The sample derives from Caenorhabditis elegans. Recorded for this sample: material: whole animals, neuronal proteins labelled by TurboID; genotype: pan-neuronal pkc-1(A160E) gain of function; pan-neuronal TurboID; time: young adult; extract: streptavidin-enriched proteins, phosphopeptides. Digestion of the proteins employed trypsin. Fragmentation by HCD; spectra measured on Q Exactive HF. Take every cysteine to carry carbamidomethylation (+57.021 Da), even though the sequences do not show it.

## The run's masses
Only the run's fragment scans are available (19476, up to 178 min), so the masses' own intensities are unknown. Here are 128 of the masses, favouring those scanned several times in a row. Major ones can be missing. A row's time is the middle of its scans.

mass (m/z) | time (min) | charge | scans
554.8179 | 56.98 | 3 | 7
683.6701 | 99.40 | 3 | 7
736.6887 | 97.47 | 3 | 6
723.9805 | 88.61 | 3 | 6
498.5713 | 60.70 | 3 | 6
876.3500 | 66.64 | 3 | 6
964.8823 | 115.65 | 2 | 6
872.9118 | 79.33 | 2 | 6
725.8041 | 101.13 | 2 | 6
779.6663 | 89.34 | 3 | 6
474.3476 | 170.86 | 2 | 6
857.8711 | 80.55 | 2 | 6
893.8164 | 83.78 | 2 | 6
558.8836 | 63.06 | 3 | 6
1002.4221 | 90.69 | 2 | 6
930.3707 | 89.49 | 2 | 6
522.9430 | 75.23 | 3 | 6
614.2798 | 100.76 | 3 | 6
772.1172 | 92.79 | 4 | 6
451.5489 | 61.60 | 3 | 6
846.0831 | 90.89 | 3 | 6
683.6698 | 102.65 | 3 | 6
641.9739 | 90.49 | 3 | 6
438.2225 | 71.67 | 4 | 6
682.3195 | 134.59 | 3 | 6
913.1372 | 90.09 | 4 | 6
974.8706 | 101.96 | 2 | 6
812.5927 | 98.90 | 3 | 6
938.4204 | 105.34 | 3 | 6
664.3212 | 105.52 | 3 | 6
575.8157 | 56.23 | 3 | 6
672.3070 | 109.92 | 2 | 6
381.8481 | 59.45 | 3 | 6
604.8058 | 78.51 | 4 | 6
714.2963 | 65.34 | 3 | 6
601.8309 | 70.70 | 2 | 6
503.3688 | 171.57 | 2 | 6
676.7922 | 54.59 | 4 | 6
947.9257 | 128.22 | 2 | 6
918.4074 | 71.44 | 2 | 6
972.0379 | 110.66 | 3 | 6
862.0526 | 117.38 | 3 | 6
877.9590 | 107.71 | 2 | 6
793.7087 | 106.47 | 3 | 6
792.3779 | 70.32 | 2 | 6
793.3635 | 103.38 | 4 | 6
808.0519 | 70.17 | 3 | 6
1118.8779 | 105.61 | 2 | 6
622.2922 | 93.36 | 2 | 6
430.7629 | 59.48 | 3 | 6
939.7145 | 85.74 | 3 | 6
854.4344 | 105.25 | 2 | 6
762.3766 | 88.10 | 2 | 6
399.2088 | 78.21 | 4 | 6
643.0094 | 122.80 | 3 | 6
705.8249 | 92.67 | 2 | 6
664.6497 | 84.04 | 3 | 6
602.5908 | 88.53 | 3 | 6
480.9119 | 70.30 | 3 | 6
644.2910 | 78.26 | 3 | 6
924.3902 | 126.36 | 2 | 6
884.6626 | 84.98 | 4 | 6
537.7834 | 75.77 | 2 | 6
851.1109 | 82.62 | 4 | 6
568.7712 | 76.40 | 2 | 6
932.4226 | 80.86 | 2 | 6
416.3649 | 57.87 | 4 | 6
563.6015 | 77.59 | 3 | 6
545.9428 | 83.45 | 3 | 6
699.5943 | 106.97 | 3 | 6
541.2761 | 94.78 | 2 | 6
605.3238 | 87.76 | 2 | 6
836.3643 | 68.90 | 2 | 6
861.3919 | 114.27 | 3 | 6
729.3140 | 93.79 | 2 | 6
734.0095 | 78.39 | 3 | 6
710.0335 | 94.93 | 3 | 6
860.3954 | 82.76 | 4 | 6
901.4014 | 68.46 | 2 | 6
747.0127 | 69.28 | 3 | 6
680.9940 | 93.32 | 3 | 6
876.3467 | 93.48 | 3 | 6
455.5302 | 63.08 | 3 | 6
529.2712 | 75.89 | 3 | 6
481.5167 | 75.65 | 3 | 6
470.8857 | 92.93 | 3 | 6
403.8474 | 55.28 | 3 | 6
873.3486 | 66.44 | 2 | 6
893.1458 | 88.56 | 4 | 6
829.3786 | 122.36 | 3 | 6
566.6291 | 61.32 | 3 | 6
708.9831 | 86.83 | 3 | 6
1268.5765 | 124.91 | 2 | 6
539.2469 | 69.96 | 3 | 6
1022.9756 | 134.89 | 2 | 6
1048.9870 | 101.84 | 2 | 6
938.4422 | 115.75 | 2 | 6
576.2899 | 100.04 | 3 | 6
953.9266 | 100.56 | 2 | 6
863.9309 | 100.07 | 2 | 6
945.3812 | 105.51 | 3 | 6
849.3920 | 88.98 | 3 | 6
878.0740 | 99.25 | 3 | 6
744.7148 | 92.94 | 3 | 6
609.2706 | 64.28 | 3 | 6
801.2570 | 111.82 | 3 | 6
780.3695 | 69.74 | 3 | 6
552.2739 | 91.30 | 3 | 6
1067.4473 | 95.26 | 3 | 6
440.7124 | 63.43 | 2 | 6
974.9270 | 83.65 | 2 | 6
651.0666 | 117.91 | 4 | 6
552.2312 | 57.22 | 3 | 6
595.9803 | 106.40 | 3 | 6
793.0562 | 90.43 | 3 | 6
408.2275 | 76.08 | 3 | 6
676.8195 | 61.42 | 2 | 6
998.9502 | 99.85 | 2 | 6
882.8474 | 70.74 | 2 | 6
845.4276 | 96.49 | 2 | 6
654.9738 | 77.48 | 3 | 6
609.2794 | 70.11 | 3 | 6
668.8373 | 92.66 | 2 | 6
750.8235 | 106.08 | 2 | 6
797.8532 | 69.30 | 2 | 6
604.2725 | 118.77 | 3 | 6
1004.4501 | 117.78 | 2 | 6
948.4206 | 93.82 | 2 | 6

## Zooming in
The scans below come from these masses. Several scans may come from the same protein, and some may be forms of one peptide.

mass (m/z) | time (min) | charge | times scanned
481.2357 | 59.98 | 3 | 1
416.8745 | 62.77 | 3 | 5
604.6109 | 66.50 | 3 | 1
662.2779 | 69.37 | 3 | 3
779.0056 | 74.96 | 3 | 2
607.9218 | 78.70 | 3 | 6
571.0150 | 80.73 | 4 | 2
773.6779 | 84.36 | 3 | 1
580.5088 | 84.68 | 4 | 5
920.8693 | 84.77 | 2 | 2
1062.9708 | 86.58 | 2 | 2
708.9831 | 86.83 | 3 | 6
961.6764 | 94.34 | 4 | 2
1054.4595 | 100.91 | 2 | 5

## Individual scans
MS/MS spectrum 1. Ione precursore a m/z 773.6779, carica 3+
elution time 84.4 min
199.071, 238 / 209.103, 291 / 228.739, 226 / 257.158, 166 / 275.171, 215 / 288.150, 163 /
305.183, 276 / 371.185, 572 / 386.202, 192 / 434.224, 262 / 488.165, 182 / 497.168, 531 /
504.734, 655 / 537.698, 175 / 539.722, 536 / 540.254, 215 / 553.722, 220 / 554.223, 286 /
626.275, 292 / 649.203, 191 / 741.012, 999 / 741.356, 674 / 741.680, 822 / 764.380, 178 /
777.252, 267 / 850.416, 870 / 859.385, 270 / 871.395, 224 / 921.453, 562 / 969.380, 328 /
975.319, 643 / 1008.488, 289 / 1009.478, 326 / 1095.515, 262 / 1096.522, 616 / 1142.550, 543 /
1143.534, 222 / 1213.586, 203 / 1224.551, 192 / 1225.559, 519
Peptide call: RMT(ph)IEEEHAGDYFKQEQK [high, 90%]
Identified fragments:
* 275.171 = y2
* 288.150 = b2
* 371.185 = b3-H3PO4
* 386.202 = y3-H2O
* 504.734 = b8-H3PO4++
* 540.254 = b9-H3PO4++
* 553.722 = b8++
* 554.223 = b8++ M+1
* 626.275 = b11-H3PO4++
* 741.012 = p-H3PO4+++
* 871.395 = b7-H3PO4
* 969.380 = b7
* 1142.550 = y9
* 1213.586 = y10

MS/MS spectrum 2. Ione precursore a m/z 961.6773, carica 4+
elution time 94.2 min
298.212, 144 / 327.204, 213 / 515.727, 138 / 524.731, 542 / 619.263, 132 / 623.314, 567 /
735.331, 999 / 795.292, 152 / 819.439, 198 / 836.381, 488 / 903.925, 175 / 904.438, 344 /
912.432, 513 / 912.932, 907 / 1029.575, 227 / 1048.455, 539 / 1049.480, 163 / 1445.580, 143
Peptide call: ALLTDDPTKPPES(ph)PEPRPDSWDSPSPDTPSSSDSR [very low, 20%]; else ALLTDDPTKPPESPEPRPDSWDS(ph)PSPDTPSSSDSR [very low, 20%]; else ALLTDDPTKPPESPEPRPDSWDSPS(ph)PDTPSSSDSR [very low, 15%]
Identified fragments (top candidate):
* 298.212 = b3
* 327.204 = int(PTK)
* 515.727 = y10-H2O++
* 524.731 = y10++
* 735.331 = y7
* 836.381 = y8
* 1048.455 = y10

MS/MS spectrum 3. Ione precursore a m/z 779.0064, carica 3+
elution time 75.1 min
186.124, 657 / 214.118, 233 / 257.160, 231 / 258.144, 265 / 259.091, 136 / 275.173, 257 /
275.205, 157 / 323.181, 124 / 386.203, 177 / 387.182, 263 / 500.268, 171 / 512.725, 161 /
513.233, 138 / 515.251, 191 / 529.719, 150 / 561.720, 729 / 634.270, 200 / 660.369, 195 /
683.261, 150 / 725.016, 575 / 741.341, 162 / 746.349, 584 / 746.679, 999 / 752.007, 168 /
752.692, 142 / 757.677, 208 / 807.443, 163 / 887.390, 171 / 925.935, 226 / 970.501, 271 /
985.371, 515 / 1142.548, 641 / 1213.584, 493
Against scan 1, the neutral mass is about 15.99 Da heavier. Shared peaks include that scan's y2, y9 and y10. Moved by the same mass, divided by the ion's charge: that scan's b7 to 985.371, b8++ to 561.720.
Peptide call: RM(ox)T(ph)IEEEHAGDYFKQEQK [very high, 99%]
Identified fragments:
* 257.160 = y2-H2O
* 258.144 = y2-NH3
* 259.091 = int(EE)
* 275.173 = y2
* 386.203 = y3-H2O
* 387.182 = b3-H3PO4
* 500.268 = b4-H3PO4
* 512.725 = b8-H3PO4++
* 515.251 = y4-NH3
* 561.720 = b8++
* 634.270 = b11-H3PO4++
* 660.369 = y5
* 683.261 = b11++
* 746.349 = p-H3PO4+++
* 746.679 = p-H3PO4+++ M+1
* 757.677 = p-CH4SO+++
* 807.443 = y6
* 887.390 = b7-H3PO4
* 925.935 = y15++
* 970.501 = y7
* 985.371 = b7
* 1142.548 = y9
* 1213.584 = y10

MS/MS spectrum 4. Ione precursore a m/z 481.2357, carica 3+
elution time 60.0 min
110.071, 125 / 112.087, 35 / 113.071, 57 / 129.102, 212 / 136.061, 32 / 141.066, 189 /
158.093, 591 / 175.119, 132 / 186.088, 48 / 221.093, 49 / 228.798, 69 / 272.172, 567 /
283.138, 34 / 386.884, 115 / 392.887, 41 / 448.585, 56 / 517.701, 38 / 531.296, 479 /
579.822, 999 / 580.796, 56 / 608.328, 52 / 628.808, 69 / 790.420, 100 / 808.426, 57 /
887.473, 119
Peptide call: NAPPRPPTTAS(ph)PR [moderate, 80%]; else NAPPRPPTT(ph)ASPR [very low, 10%]
Identified fragments (top candidate):
* 112.087 = immonium R-NH3
* 158.093 = a2
* 175.119 = y1
* 186.088 = b2
* 272.172 = y2
* 283.138 = b3
* 448.585 = p-H3PO4+++
* 531.296 = y10-H3PO4++
* 579.822 = y11-H3PO4++
* 628.808 = y11++
* 808.426 = y8-H3PO4

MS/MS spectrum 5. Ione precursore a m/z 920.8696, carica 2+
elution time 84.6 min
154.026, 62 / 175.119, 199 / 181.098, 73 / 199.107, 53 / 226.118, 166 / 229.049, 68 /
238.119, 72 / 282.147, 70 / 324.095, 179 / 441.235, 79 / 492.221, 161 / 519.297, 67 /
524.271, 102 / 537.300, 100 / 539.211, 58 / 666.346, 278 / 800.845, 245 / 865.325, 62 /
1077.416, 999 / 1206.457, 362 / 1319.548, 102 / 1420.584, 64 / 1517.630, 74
Peptide call: AAT(ph)PTLEPDEEDAMDR [very high, 99%]
Identified fragments:
* 175.119 = y1
* 181.098 = int(PT-H2O)
* 199.107 = int(PT)
* 226.118 = b3-H3PO4
* 324.095 = b3
* 441.235 = int(PTLE)
* 492.221 = y4
* 537.300 = b6-H3PO4
* 539.211 = y9++
* 666.346 = b7-H3PO4
* 800.845 = y14-H3PO4++
* 865.325 = y7
* 1077.416 = y9
* 1206.457 = y10
* 1319.548 = y11
* 1420.584 = y12
* 1517.630 = y13

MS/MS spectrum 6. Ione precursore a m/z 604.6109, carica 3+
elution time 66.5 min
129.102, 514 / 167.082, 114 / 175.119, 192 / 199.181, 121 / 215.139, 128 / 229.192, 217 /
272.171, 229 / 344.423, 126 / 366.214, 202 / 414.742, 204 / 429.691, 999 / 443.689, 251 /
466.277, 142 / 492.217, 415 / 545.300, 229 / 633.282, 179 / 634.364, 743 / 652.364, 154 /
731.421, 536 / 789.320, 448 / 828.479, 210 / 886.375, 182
Peptide call: SREESMS(ph)PPPPAPPPR [low, 55%]; else S(ph)REESMSPPPPAPPPR [very low, 20%]; else SREES(ph)MSPPPPAPPPR [very low, 15%]
Identified fragments (top candidate):
* 175.119 = y1
* 272.171 = y2
* 366.214 = y7++
* 414.742 = y8++
* 443.689 = b8-H3PO4++
* 466.277 = y4
* 492.217 = b9-H3PO4++
* 634.364 = y6
* 731.421 = y7
* 789.320 = b7-H3PO4
* 828.479 = y8
* 886.375 = b8-H3PO4

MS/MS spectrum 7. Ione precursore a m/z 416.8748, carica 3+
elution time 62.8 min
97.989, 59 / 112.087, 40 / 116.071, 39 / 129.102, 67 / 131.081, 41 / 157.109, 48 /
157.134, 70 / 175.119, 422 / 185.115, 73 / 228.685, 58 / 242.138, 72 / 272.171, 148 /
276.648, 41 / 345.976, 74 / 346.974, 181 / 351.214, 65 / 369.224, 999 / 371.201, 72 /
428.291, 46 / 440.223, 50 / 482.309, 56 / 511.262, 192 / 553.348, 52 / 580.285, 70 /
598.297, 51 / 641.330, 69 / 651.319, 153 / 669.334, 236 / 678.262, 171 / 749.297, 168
Peptide call: RVDS(ph)ASAIPPR [very high, 98%]
Identified fragments:
* 112.087 = immonium R-NH3
* 157.109 = y1-H2O
* 175.119 = y1
* 185.115 = y3++
* 272.171 = y2
* 351.214 = y3-H2O
* 369.224 = y3
* 371.201 = b3
* 440.223 = b4-H3PO4
* 482.309 = y4
* 511.262 = b5-H3PO4
* 553.348 = y5
* 598.297 = b6-H3PO4
* 669.334 = b7-H3PO4
* 678.262 = b6-H2O
* 749.297 = b7-H2O

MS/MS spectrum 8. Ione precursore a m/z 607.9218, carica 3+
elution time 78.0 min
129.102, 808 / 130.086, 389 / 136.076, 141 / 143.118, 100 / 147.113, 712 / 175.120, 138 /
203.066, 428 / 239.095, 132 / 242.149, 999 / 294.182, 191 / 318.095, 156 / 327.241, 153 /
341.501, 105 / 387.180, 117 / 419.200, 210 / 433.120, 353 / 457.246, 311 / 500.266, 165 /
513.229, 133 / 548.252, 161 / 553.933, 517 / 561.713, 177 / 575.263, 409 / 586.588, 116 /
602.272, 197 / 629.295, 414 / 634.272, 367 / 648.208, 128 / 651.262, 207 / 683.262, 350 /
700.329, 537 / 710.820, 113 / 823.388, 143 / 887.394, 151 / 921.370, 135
Relative to scan 3, the neutral mass is about 513.25 Da lighter. Recurring here: scan 3's b11++. Moved by the same mass: scan 3's y5 to 147.113 (y1 here), y6 to 294.182 (y2 here), y7 to 457.246 (y3 here), y9 to 629.295 (y5 here), y10 to 700.329 (y6 here).
Peptide call: RM(ox)T(ph)IEEEHAGDYFK [very high, 99%]
Identified fragments:
* 129.102 = y1-H2O
* 130.086 = y1-NH3
* 136.076 = immonium Y
* 147.113 = y1
* 294.182 = y2
* 387.180 = b3-H3PO4
* 419.200 = y7++
* 457.246 = y3
* 500.266 = b4-H3PO4
* 548.252 = b9-H3PO4++
* 575.263 = p-H3PO4+++
* 586.588 = p-CH4SO+++
* 629.295 = y5
* 634.272 = b11-H3PO4++
* 683.262 = b11++
* 700.329 = y6
* 710.820 = y12-H3PO4++
* 887.394 = b7-H3PO4
* 921.370 = b7-CH4SO

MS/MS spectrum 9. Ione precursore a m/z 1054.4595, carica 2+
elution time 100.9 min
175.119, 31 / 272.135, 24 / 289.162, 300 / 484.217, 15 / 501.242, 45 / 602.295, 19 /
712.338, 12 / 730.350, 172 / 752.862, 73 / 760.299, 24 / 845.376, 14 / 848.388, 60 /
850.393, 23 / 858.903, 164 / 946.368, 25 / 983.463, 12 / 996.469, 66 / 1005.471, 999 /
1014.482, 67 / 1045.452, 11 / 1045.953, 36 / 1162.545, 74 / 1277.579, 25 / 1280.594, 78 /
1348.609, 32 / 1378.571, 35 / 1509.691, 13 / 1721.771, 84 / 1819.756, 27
Peptide call: (pyro)-QIS(ph)PDRADAFVDQTPDNR [very high, 99%]
Identified fragments:
* 175.119 = y1
* 272.135 = y2-NH3
* 289.162 = y2
* 484.217 = y4-NH3
* 501.242 = y4
* 602.295 = y5
* 712.338 = y6-H2O
* 730.350 = y6
* 752.862 = y13++
* 760.299 = b6
* 845.376 = y7
* 848.388 = b8-H3PO4
* 850.393 = y15-NH3++
* 858.903 = y15++
* 946.368 = b8
* 1005.471 = p-H3PO4++
* 1045.452 = p-H2O++
* 1045.953 = p-NH3++
* 1162.545 = y10
* 1277.579 = y11
* 1280.594 = b12-H3PO4
* 1348.609 = y12
* 1378.571 = b12
* 1509.691 = b14-H3PO4
* 1721.771 = b16-H3PO4
* 1819.756 = b16

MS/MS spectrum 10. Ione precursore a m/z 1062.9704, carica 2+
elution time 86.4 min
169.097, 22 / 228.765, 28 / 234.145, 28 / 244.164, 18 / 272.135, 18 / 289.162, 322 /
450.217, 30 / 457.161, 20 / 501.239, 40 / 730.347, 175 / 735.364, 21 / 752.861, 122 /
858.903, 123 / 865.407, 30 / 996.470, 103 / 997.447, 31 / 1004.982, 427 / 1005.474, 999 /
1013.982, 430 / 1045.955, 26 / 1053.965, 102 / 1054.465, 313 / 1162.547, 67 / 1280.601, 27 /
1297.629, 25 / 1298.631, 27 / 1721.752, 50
Against scan 9, this peptide measures about 17.02 Da heavier. Recurring here: that scan's y2, y4, y6, y10, y13++ and y15++.
Peptide call: QIS(ph)PDRADAFVDQTPDNR [high, 90%]
Identified fragments:
* 272.135 = y2-NH3
* 289.162 = y2
* 501.239 = y4
* 730.347 = y6
* 752.861 = y13++
* 858.903 = y15++
* 1013.982 = p-H3PO4++
* 1053.965 = p-H2O++
* 1054.465 = p-NH3++
* 1162.547 = y10
* 1721.752 = b15

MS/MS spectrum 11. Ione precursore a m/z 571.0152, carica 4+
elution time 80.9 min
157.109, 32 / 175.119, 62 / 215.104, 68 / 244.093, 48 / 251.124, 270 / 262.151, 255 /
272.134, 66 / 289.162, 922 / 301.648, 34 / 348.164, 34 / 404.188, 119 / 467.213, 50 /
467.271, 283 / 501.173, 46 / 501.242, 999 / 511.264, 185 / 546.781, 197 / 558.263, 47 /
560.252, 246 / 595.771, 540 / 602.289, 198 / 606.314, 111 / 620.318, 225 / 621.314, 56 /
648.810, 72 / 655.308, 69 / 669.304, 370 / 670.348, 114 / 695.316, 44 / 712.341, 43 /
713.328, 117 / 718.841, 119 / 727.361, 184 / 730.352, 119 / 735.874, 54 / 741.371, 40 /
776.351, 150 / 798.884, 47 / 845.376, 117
Relative to scan 10, the neutral mass is about 156.11 Da heavier. Shared peaks include scan 10's y2, y4 and y6.
Peptide call: RQIS(ph)PDRADAFVDQTPDNR [very high, 99%]
Identified fragments:
* 157.109 = y1-H2O
* 175.119 = y1
* 215.104 = int(VD)
* 244.093 = int(DQ)
* 251.124 = y4++
* 272.134 = y2-NH3
* 289.162 = y2
* 301.648 = y5++
* 404.188 = y3
* 467.271 = b4-H3PO4
* 501.242 = y4
* 511.264 = b9-H3PO4++
* 546.781 = b10-H3PO4++
* 560.252 = b9++
* 595.771 = b10++
* 602.289 = y5
* 620.318 = b11-H3PO4++
* 669.304 = b11++
* 712.341 = y6-H2O
* 713.328 = y6-NH3
* 718.841 = b12++
* 727.361 = b13-H3PO4++
* 730.352 = y6
* 776.351 = b13++
* 845.376 = y7

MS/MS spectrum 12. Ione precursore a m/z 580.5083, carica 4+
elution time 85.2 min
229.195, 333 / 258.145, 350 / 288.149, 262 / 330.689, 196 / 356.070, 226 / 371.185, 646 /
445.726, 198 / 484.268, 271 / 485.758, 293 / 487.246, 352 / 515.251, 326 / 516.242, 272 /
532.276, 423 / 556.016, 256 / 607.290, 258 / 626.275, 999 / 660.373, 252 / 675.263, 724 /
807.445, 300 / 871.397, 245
Relative to scan 3, this peptide measures about 15.99 Da lighter. Shared peaks include that scan's y5 and y6. Moved by the same mass, divided by the ion's charge: that scan's b11++ to 675.263.
Peptide call: RMT(ph)IEEEHAGDYFKQEQK [very high, 99%]
Identified fragments:
* 258.145 = y2-NH3
* 288.149 = b2
* 330.689 = y5++
* 371.185 = b3-H3PO4
* 484.268 = b4-H3PO4
* 485.758 = y7++
* 515.251 = y4-NH3
* 532.276 = y4
* 556.016 = p-H3PO4++++
* 607.290 = y10++
* 626.275 = b11-H3PO4++
* 660.373 = y5
* 675.263 = b11++
* 807.445 = y6
* 871.397 = b7-H3PO4

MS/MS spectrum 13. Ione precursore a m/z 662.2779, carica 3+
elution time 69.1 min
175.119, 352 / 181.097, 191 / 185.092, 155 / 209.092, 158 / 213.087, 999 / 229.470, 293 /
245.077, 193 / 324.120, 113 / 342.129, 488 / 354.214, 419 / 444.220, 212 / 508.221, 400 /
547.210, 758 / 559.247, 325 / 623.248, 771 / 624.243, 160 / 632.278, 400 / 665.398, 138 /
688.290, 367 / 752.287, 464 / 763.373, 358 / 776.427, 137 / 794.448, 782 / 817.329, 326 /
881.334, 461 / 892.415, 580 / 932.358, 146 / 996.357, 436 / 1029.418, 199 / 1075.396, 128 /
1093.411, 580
Peptide call: KAAT(ph)PTLEPDEEDAM(ox)DR [very high, 98%]
Identified fragments:
* 175.119 = y1
* 185.092 = int(PD-CO)
* 213.087 = int(PD)
* 245.077 = int(DE)
* 324.120 = int(EPD-H2O)
* 342.129 = int(EPD)
* 354.214 = b4-H3PO4
* 444.220 = y4-CH4SO
* 508.221 = y4
* 547.210 = y9++
* 559.247 = y5-CH4SO
* 623.248 = y5
* 632.278 = b6-H2O
* 665.398 = b7-H3PO4
* 688.290 = y6-CH4SO
* 752.287 = y6
* 763.373 = b7
* 794.448 = b8-H3PO4
* 817.329 = y7-CH4SO
* 881.334 = y7
* 892.415 = b8
* 932.358 = y8-CH4SO
* 996.357 = y8
* 1029.418 = y9-CH4SO
* 1075.396 = y9-H2O
* 1093.411 = y9

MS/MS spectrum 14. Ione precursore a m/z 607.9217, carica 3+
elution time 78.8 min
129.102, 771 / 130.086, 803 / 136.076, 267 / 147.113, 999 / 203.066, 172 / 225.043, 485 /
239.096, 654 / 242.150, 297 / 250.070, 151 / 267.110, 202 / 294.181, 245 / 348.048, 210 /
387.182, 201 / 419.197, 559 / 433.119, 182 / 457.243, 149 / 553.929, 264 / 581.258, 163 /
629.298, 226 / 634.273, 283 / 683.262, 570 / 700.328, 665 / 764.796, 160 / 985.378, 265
Same precursor as scan 8. Recurring here: that scan's b11++, y1, y2, y3, y5, y6 and y7++.
Peptide call: RM(ox)T(ph)IEEEHAGDYFK [very high, 99%]
Identified fragments:
* 129.102 = y1-H2O
* 130.086 = y1-NH3
* 136.076 = immonium Y
* 147.113 = y1
* 267.110 = int(EH)
* 294.181 = y2
* 387.182 = b3-H3PO4
* 419.197 = y7++
* 457.243 = y3
* 629.298 = y5
* 634.273 = b11-H3PO4++
* 683.262 = b11++
* 700.328 = y6
* 764.796 = b12++
* 985.378 = b7

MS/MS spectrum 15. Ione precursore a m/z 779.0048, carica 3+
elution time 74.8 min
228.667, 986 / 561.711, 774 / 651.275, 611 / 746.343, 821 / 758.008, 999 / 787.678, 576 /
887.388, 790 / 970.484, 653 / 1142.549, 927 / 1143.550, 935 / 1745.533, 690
Same precursor as scan 3 and at about the same time. The peaks in common include scan 3's b8++, y7 and y9.
Peptide call: RM(ox)T(ph)IEEEHAGDYFKQEQK [low, 60%]
Identified fragments:
* 561.711 = b8++
* 746.343 = p-H3PO4+++
* 887.388 = b7-H3PO4
* 970.484 = y7
* 1142.549 = y9
* 1143.550 = y9 M+1

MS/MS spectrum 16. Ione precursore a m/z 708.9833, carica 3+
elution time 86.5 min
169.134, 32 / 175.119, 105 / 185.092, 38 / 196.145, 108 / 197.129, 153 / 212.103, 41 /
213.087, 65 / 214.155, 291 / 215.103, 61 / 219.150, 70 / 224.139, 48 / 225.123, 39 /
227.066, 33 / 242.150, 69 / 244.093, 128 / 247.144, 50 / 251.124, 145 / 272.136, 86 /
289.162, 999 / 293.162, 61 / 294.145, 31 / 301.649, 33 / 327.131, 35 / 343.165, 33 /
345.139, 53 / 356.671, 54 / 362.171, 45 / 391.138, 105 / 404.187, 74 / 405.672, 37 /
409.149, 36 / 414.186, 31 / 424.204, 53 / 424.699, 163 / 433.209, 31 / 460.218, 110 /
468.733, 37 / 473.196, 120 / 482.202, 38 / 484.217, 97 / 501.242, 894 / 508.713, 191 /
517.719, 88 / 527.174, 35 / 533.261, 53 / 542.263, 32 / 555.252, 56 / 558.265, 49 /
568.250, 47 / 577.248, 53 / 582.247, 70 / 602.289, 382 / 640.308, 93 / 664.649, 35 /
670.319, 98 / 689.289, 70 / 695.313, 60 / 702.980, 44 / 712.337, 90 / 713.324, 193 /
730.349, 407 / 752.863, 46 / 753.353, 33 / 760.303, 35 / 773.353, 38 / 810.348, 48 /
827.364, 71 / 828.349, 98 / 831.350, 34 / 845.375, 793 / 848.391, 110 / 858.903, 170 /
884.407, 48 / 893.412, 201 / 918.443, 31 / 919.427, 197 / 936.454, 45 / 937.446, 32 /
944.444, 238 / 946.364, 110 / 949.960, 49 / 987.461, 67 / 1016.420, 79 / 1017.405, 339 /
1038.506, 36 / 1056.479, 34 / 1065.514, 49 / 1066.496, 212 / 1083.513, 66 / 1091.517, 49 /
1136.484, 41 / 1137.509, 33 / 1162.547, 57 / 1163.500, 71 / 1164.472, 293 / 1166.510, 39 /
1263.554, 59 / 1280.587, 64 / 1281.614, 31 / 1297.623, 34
The same neutral mass as scan 10, in a different charge state and at about the same time. The peaks in common include scan 10's y2, y4, y6, y10, y13++ and y15++.
Peptide call: QIS(ph)PDRADAFVDQTPDNR [very high, 99%]
Identified fragments:
* 175.119 = y1
* 185.092 = int(PD-CO)
* 213.087 = int(PD)
* 214.155 = a2
* 215.103 = int(VD)
* 219.150 = int(FV-CO)
* 224.139 = b2-H2O
* 225.123 = b2-NH3
* 242.150 = b2
* 244.093 = int(DQ)
* 247.144 = int(FV)
* 251.124 = y4++
* 272.136 = y2-NH3
* 289.162 = y2
* 301.649 = y5++
* 327.131 = int(PDN)
* 345.139 = int(DQT)
* 356.671 = y6-H2O++
* 362.171 = int(FVD)
* 391.138 = b3-H2O
* 404.187 = y3
* 409.149 = b3
* 414.186 = y7-H2O++
* 433.209 = b8-H3PO4++
* 468.733 = b9-H3PO4++
* 473.196 = b8-H2O++
* 482.202 = b8++
* 484.217 = y4-NH3
* 501.242 = y4
* 508.713 = b9-H2O++
* 517.719 = b9++
* 542.263 = b10-H3PO4++
* 555.252 = int(PDRAD)
* 582.247 = b10-H2O++
* 602.289 = y5
* 689.289 = b12-H2O++
* 702.980 = p-H2O+++
* 712.337 = y6-H2O
* 713.324 = y6-NH3
* 730.349 = y6
* 752.863 = y13++
* 760.303 = b6-NH3
* 827.364 = y7-H2O
* 828.349 = y7-NH3
* 845.375 = y7
* 858.903 = y15++
* 893.412 = y16-H3PO4++
* 936.454 = b9-H3PO4
* 944.444 = y8
* 946.364 = b8-NH3
* 949.960 = y17-H3PO4++
* 1016.420 = b9-H2O
* 1017.405 = b9-NH3
* 1083.513 = b10-H3PO4
* 1091.517 = y9
* 1162.547 = y10
* 1163.500 = b10-H2O
* 1164.472 = b10-NH3
* 1297.623 = b12-H3PO4

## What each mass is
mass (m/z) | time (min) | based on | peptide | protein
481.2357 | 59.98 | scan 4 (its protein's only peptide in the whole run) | NAPPRPPTTAS(ph)PR (site uncertain) | gakh-1 (rests on one peptide)
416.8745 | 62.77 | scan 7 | RVDS(ph)ASAIPPR | unc-41
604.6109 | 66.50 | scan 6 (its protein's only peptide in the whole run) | SREESMS(ph)PPPPAPPPR (site uncertain) | mig-15 (rests on one peptide)
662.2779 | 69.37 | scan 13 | KAAT(ph)PTLEPDEEDAM(ox)DR | unc-41
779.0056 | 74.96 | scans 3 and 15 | RM(ox)T(ph)IEEEHAGDYFKQEQK | pyk-1
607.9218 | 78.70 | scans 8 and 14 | RM(ox)T(ph)IEEEHAGDYFK | pyk-1
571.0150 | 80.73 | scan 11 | RQIS(ph)PDRADAFVDQTPDNR | sftb-1
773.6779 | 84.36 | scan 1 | RMT(ph)IEEEHAGDYFKQEQK | pyk-1
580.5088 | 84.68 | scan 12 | RMT(ph)IEEEHAGDYFKQEQK | pyk-1
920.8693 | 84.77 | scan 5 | AAT(ph)PTLEPDEEDAMDR | unc-41
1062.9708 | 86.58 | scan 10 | QIS(ph)PDRADAFVDQTPDNR | sftb-1
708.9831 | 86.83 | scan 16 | QIS(ph)PDRADAFVDQTPDNR | sftb-1
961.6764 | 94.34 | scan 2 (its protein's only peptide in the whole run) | ALLTDDPTKPPES(ph)PEPRPDSWDSPSPDTPSSSDSR (only a guess) | aap-1, if the peptide is right (rests on one peptide)
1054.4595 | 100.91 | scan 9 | (pyro)-QIS(ph)PDRADAFVDQTPDNR | sftb-1

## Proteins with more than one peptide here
- Scans 1, 3, 8, 12 and 14: 2 peptides of Pyruvate kinase (pyk-1, O17836). These scans cover residues 35-52 of its 562 residues. Scan 15 may belong here too.
- Scans 5, 7 and 13: 3 peptides of Putative stoned B-like protein (unc-41, P90761). These scans cover residues 857-873 and 911-921 of its 1693 residues.
- Scans 9, 10, 11 and 16: 2 peptides of Splicing factor 3B subunit 1 domain-containing protein (sftb-1, G5EEQ8). These scans cover residues 131-149 of its 1322 residues.